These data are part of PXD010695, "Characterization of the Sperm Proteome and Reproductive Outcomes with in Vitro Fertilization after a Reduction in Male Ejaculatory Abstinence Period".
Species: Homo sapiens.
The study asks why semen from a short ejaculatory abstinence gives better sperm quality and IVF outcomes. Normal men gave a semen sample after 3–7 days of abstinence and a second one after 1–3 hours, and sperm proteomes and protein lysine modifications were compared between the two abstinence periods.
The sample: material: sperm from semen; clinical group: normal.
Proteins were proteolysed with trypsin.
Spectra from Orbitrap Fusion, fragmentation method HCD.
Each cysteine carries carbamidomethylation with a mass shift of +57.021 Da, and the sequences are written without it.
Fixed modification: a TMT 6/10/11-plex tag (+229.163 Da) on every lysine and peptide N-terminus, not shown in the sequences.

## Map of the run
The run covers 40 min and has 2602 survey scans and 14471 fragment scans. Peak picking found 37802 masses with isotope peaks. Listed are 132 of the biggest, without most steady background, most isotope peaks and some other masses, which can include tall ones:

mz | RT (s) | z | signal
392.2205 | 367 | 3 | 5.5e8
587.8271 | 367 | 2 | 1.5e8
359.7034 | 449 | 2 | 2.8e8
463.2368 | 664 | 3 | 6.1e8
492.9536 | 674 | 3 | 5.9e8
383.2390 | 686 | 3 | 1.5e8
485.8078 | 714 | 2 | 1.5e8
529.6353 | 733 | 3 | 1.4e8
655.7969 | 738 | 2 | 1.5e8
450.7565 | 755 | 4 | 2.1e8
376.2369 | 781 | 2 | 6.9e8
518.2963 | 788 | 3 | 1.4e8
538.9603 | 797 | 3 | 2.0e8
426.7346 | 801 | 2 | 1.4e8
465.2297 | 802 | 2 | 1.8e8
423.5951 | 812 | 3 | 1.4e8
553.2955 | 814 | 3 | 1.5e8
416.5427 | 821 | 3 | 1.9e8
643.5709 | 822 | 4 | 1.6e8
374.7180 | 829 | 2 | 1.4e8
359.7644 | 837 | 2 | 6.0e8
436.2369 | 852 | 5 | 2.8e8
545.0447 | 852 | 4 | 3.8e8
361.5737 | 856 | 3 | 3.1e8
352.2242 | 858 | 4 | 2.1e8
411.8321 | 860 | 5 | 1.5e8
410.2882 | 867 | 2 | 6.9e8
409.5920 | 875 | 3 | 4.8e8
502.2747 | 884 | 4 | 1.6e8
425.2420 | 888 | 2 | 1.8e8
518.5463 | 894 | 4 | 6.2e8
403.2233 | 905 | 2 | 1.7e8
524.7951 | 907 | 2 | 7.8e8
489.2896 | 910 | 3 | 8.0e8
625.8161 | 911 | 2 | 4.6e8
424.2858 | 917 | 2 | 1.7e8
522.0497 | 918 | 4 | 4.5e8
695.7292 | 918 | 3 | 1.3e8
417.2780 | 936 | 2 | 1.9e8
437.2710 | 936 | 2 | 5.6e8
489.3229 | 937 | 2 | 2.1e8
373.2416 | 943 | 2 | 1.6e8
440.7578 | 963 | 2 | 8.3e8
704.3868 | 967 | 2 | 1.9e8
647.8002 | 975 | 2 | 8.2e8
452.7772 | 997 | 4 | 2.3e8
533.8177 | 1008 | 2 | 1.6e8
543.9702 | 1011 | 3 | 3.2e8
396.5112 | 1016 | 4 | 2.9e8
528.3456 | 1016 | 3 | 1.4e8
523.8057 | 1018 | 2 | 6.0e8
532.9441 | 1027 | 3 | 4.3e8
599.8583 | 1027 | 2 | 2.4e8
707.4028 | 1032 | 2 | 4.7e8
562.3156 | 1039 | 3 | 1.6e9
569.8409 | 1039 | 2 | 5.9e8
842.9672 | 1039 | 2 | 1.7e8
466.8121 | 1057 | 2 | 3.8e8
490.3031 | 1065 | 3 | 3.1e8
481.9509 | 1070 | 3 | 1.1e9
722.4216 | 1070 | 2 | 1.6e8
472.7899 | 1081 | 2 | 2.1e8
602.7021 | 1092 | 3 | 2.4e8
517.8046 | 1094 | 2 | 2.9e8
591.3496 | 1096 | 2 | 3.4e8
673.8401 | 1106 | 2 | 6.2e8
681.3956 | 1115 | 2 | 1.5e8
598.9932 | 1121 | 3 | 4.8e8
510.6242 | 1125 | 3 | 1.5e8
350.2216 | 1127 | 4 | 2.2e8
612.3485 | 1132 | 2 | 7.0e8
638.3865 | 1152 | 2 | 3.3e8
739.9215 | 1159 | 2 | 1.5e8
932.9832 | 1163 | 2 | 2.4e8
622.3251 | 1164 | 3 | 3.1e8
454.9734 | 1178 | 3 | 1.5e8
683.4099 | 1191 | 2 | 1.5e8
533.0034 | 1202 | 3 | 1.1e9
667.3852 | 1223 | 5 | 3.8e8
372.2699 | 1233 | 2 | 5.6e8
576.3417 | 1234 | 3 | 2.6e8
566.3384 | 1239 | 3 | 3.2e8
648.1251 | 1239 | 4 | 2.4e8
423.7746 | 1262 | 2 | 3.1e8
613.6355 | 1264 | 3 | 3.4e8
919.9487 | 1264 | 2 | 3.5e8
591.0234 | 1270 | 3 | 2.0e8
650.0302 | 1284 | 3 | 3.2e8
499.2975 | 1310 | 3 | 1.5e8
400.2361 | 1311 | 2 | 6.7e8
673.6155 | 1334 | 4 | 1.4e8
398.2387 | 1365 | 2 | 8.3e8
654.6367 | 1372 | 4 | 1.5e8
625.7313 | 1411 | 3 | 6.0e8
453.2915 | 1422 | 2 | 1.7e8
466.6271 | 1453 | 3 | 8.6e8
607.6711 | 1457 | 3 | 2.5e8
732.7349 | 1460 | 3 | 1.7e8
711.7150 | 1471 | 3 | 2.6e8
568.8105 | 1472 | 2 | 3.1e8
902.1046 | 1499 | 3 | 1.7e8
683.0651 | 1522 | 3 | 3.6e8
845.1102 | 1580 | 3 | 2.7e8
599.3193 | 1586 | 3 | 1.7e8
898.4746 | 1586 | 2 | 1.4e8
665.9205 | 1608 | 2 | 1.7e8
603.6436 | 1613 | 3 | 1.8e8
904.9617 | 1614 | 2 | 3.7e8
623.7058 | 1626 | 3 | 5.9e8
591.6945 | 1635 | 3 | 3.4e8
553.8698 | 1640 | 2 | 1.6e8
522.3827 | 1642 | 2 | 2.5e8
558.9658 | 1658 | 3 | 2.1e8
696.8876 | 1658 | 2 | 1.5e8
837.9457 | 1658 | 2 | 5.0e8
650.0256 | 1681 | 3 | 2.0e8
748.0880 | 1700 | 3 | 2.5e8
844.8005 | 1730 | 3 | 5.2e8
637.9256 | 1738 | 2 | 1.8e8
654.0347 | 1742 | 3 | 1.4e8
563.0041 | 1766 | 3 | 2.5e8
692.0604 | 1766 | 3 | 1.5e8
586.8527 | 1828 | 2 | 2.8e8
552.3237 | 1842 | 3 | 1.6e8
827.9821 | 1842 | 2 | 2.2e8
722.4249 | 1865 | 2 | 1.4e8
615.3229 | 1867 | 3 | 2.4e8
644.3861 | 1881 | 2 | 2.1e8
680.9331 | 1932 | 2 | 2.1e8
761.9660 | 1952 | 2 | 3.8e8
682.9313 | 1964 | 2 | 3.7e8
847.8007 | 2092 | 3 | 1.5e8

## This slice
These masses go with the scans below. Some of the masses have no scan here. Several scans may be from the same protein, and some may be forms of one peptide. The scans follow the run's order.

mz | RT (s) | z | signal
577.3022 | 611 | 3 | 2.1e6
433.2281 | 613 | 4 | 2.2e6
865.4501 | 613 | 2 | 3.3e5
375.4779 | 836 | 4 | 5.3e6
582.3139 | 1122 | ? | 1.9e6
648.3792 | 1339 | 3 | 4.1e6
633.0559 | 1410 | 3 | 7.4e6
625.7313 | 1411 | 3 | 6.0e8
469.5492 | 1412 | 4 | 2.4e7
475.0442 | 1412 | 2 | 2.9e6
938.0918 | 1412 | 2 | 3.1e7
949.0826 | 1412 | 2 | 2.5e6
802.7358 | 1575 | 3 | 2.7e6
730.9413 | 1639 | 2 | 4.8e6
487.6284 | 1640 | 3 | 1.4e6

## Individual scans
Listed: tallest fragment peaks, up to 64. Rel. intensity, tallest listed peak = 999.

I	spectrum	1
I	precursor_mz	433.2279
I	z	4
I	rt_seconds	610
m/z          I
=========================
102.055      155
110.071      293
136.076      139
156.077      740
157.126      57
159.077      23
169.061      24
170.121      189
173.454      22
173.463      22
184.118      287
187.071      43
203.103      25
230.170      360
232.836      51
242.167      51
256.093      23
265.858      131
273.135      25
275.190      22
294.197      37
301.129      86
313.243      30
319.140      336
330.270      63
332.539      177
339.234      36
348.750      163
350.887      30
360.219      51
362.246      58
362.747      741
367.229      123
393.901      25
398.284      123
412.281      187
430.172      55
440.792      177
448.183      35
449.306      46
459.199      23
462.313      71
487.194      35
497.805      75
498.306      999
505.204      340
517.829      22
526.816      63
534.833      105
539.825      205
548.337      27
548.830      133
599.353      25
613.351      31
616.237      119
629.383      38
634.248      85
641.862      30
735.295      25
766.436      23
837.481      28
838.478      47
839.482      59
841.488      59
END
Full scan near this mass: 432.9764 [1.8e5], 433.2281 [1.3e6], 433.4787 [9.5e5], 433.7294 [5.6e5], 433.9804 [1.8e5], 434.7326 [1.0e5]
Top hit: HKVGDTEGEYH
ID confidence: 0.99
Alternatives: n/a
Source protein: A-kinase anchor protein 4 (AKAP4, Q5JQC9)
Assigned peaks:
- b5^2, 498.306
- b2^2, 362.747
- y1, 156.077
- whole tag, 230.170
- y4, 505.204
- y2, 319.140
- immonium H, 110.071
- b1^2, 184.118
- b6-H2O^2, 539.825
- b3^2, 412.281
- b5^3, 332.539
- b4^2, 440.792
- immonium E, 102.055
- immonium Y, 136.076
- b6^2, 548.830
- b1, 367.229
- y5-H2O, 616.237
- y2-H2O, 301.129
- y5, 634.248
- y3-H2O, 430.172
- b2^3, 242.167
- int. EG, 187.071
- int. KVGD, 629.383
- b4^3, 294.197
- a1, 339.234
- y3, 448.183
- y4-H2O, 487.194
- b7^2, 613.351
- b8^2, 641.862
- y6, 735.295
- int. EG-H2O, 169.061
- int. EG-CO, 159.077
- b3^3, 275.190

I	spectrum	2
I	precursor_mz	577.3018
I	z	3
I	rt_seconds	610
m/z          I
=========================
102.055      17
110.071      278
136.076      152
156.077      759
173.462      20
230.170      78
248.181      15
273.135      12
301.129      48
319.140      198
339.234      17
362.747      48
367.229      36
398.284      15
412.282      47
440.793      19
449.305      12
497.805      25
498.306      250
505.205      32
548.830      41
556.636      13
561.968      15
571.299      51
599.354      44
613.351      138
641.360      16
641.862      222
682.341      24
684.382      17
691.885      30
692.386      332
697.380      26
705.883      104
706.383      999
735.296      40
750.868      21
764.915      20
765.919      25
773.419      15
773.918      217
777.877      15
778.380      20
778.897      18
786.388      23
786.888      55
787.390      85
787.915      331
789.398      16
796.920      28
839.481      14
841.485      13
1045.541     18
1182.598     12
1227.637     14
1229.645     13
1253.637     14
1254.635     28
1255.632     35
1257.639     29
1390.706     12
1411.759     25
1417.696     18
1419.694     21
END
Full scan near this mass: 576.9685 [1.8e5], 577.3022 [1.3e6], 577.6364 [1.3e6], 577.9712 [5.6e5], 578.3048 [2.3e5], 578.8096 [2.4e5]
The same neutral mass as scan 1, at another charge and at about the same time. The peaks in common include that scan's b5^2, b6^2, b7^2, b8^2, y1, y2, y4 and y6.
Top hit: HKVGDTEGEYH
ID confidence: 0.99
Alternatives: n/a
Source protein: A-kinase anchor protein 4 (AKAP4, Q5JQC9)
Assigned peaks:
- b9^2, 706.383
- y1, 156.077
- b10^2, 787.915
- immonium H, 110.071
- b5^2, 498.306
- b8^2, 641.862
- y2, 319.140
- immonium Y, 136.076
- b7^2, 613.351
- whole tag, 230.170
- p-H2O^3, 571.299
- b2^2, 362.747
- y2-H2O, 301.129
- b3^2, 412.282
- b6^2, 548.830
- y6, 735.296
- b1, 367.229
- y4, 505.205
- b9-H2O^2, 697.380
- b9, 1411.759
- y10^2, 682.341
- b4^2, 440.793
- a1, 339.234
- immonium E, 102.055

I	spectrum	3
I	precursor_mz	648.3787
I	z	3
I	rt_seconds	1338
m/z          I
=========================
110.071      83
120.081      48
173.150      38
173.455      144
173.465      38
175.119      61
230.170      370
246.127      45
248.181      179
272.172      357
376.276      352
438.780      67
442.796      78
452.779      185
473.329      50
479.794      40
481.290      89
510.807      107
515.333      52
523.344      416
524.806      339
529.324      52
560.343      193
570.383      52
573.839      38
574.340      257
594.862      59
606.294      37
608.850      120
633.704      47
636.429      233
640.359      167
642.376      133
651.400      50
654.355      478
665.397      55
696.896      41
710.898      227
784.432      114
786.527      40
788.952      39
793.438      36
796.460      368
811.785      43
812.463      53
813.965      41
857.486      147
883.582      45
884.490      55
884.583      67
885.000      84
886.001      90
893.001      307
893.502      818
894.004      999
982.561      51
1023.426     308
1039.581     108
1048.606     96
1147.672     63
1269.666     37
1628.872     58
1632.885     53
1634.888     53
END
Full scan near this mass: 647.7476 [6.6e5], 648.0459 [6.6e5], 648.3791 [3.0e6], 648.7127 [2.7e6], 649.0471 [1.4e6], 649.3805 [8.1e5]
Top hit: SKTEGSVCLFK
ID confidence: 0.99
Alternatives: n/a
Source protein: A-kinase anchor protein 4 (AKAP4, Q5JQC9)
Assigned peaks:
- b8^2, 654.355
- y2, 523.344
- whole tag, 230.170
- y4, 796.460
- y1, 376.276
- b6^2, 524.806
- b7^2, 574.340
- y3, 636.429
- b9^2, 710.898
- b4^2, 452.779
- p-H2O^3, 642.376
- b10^2, 784.432
- y7, 1039.581
- b6, 1048.606
- b5^2, 481.290
- b7, 1147.672
- y6, 982.561
- immonium F, 120.081
- y10^2, 813.965
- y9, 1269.666

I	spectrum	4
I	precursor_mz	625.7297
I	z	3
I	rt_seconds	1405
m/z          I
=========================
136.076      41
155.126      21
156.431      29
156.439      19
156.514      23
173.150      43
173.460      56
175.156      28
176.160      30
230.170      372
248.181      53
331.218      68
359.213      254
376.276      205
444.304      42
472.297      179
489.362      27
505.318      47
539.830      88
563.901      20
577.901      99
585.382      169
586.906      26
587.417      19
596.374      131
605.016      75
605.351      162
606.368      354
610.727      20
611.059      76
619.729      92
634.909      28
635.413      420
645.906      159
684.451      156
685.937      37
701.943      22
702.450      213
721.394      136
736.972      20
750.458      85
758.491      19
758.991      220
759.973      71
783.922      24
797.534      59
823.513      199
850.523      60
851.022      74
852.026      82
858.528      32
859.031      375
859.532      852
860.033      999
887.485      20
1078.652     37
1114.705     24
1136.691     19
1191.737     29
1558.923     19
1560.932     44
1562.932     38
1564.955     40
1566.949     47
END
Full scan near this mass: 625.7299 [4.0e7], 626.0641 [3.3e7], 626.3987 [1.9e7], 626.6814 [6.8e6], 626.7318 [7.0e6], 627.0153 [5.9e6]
Top hit: EIIVIKDTEK
ID confidence: 0.99
Alternatives: n/a
Source protein: A-kinase anchor protein 4 (AKAP4, Q5JQC9)
Assigned peaks:
- b7^2, 635.413
- whole tag, 230.170
- y3, 606.368
- b1, 359.213
- y9^2, 758.991
- y8^2, 702.450
- y1, 376.276
- b2, 472.297
- b3, 585.382
- y7^2, 645.906
- b4, 684.451
- y4, 721.394
- y6^2, 596.374
- b6^2, 577.901
- p-H2O^3, 619.729
- y5^2, 539.830
- b9^2, 750.458
- a1, 331.218
- b5, 797.534
- y2, 505.318
- a2, 444.304
- b8^2, 685.937
- y5, 1078.652
- y6, 1191.737

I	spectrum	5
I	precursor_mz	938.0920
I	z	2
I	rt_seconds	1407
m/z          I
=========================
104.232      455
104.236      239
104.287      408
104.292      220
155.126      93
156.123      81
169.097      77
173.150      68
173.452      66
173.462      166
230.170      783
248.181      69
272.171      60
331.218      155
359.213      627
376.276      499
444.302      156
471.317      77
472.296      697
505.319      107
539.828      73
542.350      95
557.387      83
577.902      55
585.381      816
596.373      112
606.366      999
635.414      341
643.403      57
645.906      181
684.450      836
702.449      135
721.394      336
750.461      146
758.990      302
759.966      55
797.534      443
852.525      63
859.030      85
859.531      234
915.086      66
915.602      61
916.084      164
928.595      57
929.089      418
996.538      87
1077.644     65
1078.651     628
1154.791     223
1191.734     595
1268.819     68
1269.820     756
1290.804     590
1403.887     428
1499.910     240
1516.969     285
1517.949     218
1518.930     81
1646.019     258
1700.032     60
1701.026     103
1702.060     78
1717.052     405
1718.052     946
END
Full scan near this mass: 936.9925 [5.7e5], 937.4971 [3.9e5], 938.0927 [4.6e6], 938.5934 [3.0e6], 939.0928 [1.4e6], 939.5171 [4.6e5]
Same neutral mass as scan 4, in a different charge state and at about the same time. Recurring here: that scan's y4, y5, y5^2, y6, y6^2, y7^2, y8^2 and y9^2.
Top hit: EIIVIKDTEK
ID confidence: 0.99
Alternatives: n/a
Source protein: A-kinase anchor protein 4 (AKAP4, Q5JQC9)
Assigned peaks:
- y3, 606.366
- b4, 684.450
- b3, 585.381
- whole tag, 230.170
- b7, 1269.820
- b2, 472.296
- y5, 1078.651
- b1, 359.213
- y6, 1191.734
- y7, 1290.804
- y1, 376.276
- b5, 797.534
- y8, 1403.887
- p-H2O^2, 929.089
- b7^2, 635.414
- y4, 721.394
- y9^2, 758.990
- y9, 1516.969
- b9, 1499.910
- b6, 1154.791
- y7^2, 645.906
- a2, 444.302
- a1, 331.218
- b9^2, 750.461
- y8^2, 702.449
- y6^2, 596.373
- y2, 505.319
- a3, 557.387
- y5^2, 539.828
- b6^2, 577.902

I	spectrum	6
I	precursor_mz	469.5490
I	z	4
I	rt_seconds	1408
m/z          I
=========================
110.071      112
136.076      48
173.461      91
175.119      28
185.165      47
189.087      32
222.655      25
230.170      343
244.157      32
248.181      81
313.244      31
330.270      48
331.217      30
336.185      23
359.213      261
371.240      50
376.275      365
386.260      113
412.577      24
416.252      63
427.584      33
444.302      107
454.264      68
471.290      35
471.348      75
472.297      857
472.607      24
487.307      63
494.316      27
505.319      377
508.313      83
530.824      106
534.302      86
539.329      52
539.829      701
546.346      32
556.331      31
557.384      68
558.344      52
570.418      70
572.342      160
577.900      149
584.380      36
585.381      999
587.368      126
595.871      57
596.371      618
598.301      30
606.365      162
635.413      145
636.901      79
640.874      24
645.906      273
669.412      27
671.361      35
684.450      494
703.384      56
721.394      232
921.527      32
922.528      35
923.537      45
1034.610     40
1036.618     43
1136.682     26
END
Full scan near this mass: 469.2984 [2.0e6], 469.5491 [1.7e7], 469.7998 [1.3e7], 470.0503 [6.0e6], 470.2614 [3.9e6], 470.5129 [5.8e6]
Same neutral mass as scan 4, at another charge and at about the same time. The peaks in common include scan 4's b7^2, y1, y2, y3, y4, y5^2, y6^2 and y7^2.
Top hit: EIIVIKDTEK
ID confidence: 0.99
Alternatives: n/a
Source protein: A-kinase anchor protein 4 (AKAP4, Q5JQC9)
Assigned peaks:
- b3, 585.381
- b2, 472.297
- y5^2, 539.829
- y6^2, 596.371
- b4, 684.450
- y2, 505.319
- y1, 376.275
- whole tag, 230.170
- y7^2, 645.906
- b1, 359.213
- y4, 721.394
- y3, 606.365
- b6^2, 577.900
- b7^2, 635.413
- y6-H2O^2, 587.368
- a2, 444.302
- y5-H2O^2, 530.824
- y7-H2O^2, 636.901
- int. IK, 471.348
- int. VIK, 570.418
- a3, 557.384
- y2-H2O, 487.307
- y4-H2O, 703.384
- y2-H2O^2, 244.157
- a1, 331.217

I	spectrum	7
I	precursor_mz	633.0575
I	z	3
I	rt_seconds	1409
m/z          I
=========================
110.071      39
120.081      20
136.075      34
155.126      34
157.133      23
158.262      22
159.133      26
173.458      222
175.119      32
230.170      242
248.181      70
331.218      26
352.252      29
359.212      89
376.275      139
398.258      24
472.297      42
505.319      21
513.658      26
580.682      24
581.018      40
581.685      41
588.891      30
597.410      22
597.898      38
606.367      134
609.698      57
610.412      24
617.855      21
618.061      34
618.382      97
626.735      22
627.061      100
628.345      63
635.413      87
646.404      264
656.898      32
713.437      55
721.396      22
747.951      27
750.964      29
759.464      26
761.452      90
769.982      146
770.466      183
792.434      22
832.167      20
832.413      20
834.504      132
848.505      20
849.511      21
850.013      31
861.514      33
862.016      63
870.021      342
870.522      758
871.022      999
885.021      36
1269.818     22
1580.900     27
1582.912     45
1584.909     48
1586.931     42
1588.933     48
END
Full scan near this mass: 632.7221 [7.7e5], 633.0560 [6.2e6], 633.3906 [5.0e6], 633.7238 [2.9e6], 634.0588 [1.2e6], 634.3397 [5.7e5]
Top hit: not identified

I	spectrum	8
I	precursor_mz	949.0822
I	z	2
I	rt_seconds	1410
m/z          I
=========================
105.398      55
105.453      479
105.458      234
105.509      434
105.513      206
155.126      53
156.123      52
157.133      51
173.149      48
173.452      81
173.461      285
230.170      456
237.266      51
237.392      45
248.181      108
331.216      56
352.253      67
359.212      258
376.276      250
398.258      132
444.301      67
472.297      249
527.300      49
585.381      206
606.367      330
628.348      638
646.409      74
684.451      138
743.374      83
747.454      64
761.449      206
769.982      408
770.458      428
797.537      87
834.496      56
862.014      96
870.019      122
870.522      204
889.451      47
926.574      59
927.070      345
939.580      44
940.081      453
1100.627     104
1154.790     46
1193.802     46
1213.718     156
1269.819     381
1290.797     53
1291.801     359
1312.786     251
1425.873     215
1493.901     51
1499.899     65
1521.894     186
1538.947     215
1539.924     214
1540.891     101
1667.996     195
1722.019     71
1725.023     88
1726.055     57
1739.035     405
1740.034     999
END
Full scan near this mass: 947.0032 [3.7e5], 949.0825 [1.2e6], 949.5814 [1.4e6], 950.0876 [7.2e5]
Against scan 5, the neutral mass is about 21.98 Da heavier. Shared peaks include that scan's b1, b2, b3, b4, b5, b6, b7 and y1. Shifted by that mass, divided by the ion's charge: scan 5's b9 to 1521.894, b9^2 to 761.449, y2 to 527.300, y3 to 628.348, y4 to 743.374.
Top hit: EIIVIKDTEK with a sodium ion in place of a proton (+21.982 Da) (unlocalised)
ID confidence: 0.90
Alternatives: n/a
Source protein: A-kinase anchor protein 4 (AKAP4, Q5JQC9)
Assigned peaks:
- y3, 628.348
- whole tag, 230.170
- p-H2O^2, 940.081
- y9^2, 769.982
- b7, 1269.819
- b1, 359.212
- y7, 1312.786
- y1, 376.276
- b2, 472.297
- y8, 1425.873
- y9, 1538.947
- b9^2, 761.449
- b3, 585.381
- b9, 1521.894
- y6, 1213.718
- b4, 684.451
- y5, 1100.627
- b5, 797.537
- y4, 743.374
- a2, 444.301
- a1, 331.216
- a9, 1493.901
- y2, 527.300
- b6, 1154.790

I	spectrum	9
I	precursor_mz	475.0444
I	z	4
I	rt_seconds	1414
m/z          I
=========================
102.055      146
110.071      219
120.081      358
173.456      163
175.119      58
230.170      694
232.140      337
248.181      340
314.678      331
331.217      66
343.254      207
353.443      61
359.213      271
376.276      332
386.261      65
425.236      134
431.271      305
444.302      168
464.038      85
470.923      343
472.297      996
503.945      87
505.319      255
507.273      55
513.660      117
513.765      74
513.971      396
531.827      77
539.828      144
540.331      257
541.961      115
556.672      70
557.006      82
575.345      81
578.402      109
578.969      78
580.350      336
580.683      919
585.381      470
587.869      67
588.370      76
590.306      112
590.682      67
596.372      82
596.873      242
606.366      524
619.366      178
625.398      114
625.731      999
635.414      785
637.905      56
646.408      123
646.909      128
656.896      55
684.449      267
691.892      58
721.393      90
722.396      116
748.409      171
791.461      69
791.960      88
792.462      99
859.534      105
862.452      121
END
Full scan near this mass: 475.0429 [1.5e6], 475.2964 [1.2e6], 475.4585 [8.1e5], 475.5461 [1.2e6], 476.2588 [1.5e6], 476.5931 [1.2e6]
Top hit: no peptide assigned

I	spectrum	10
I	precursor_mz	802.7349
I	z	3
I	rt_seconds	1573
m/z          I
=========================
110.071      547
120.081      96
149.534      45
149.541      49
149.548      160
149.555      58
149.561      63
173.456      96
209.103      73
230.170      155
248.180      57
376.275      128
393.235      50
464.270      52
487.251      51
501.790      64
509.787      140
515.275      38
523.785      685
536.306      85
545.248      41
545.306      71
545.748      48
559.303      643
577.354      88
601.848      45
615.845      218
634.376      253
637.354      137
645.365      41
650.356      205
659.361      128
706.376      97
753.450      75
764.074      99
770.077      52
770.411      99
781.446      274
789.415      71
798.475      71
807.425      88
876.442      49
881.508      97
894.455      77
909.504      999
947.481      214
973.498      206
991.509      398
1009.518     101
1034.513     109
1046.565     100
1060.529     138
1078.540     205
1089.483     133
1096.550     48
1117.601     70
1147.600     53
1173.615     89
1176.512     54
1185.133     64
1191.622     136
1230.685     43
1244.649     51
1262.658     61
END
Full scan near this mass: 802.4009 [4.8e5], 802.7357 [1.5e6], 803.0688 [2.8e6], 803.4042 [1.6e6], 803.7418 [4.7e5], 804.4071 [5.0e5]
Top hit: YALGFQHALSPSTS[Phospho]TCK
ID confidence: 0.85
Alternatives: YALGFQHALSPST[Phospho]STCK - 0.10
Source protein: A-kinase anchor protein 4 (AKAP4, Q5JQC9)
Assigned peaks, taking the likeliest candidate:
- b6, 909.504
- b7^2, 523.785
- b8^2, 559.303
- immonium H, 110.071
- y7-H3PO4, 991.509
- b5, 781.446
- b4, 634.376
- b9^2, 615.845
- b10-H2O^2, 650.356
- y8-H3PO4, 1078.540
- whole tag, 230.170
- y3, 637.354
- y9-H3PO4, 1191.622
- y7, 1089.483
- b10^2, 659.361
- y1, 376.275
- b7, 1046.565
- p-H3PO4^3 isotope, 770.411
- y4-H3PO4, 706.376
- a6, 881.508
- immonium F, 120.081
- b3, 577.354
- y5-H3PO4, 807.425
- y2, 536.306
- y6-H3PO4, 894.455
- a5, 753.450
- int. HA, 209.103
- b8, 1117.601
- y10-H3PO4, 1262.658
- y8, 1176.512
- p-H3PO4^3, 770.077
- b2, 464.270
- b1, 393.235
- y7^2 isotope, 545.748
- b9, 1230.685
- y7^2, 545.248
- b7-NH3^2, 515.275

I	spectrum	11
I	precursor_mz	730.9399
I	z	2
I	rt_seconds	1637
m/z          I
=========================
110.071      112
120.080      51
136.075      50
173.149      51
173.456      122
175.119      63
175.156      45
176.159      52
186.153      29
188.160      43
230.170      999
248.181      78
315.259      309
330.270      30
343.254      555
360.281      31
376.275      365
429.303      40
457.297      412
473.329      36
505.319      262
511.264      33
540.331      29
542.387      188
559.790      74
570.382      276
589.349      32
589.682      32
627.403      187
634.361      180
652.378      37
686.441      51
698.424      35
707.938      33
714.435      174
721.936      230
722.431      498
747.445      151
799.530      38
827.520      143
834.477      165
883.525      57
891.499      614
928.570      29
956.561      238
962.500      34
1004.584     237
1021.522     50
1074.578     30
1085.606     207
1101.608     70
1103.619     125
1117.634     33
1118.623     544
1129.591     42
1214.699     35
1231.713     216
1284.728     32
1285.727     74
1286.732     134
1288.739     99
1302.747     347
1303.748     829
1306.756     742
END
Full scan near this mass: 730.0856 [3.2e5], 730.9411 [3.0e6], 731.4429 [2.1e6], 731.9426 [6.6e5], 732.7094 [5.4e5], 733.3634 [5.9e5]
Top hit: LNLGSLEEK
ID confidence: 0.99
Alternatives: n/a
Source protein: A-kinase anchor protein 4 (AKAP4, Q5JQC9)
Assigned peaks:
- whole tag, 230.170
- y6, 891.499
- b1, 343.254
- y8, 1118.623
- p-NH3^2, 722.431
- b2, 457.297
- y1, 376.275
- a1, 315.259
- b3, 570.382
- y2, 505.319
- b7, 956.561
- y7, 1004.584
- p-H2O^2, 721.936
- b8, 1085.606
- a3, 542.387
- b4, 627.403
- y3, 634.361
- b5, 714.435
- y5, 834.477
- y4, 747.445
- b6, 827.520
- y8-NH3, 1101.608
- a5, 686.441
- a2, 429.303
- a6, 799.530
- a7, 928.570

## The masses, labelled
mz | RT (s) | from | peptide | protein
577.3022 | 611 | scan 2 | HKVGDTEGEYH | AKAP4
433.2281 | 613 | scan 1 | HKVGDTEGEYH | AKAP4
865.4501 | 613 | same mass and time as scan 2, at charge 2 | HKVGDTEGEYH | AKAP4
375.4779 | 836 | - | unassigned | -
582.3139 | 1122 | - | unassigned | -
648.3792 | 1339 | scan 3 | SKTEGSVCLFK | AKAP4
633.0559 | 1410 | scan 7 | unassigned | -
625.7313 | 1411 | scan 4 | EIIVIKDTEK | AKAP4
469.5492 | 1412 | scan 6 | EIIVIKDTEK | AKAP4
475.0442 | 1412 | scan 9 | unassigned | -
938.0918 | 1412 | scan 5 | EIIVIKDTEK | AKAP4
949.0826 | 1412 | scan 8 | EIIVIKDTEK, carrying a sodium ion in place of a proton (+21.982 Da) at an undetermined site | AKAP4
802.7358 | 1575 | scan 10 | YALGFQHALSPSTS[Phospho]TCK (site uncertain) | AKAP4
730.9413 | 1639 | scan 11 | LNLGSLEEK | AKAP4
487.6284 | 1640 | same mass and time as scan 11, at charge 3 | LNLGSLEEK | AKAP4

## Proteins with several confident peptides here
- Scans 1, 2, 3, 4, 5, 6, 8, 10 and 11: 5 peptides of A-kinase anchor protein 4 (AKAP4, Q5JQC9). These scans cover residues 69-87, 91-101 and 121-148 of its 854 residues.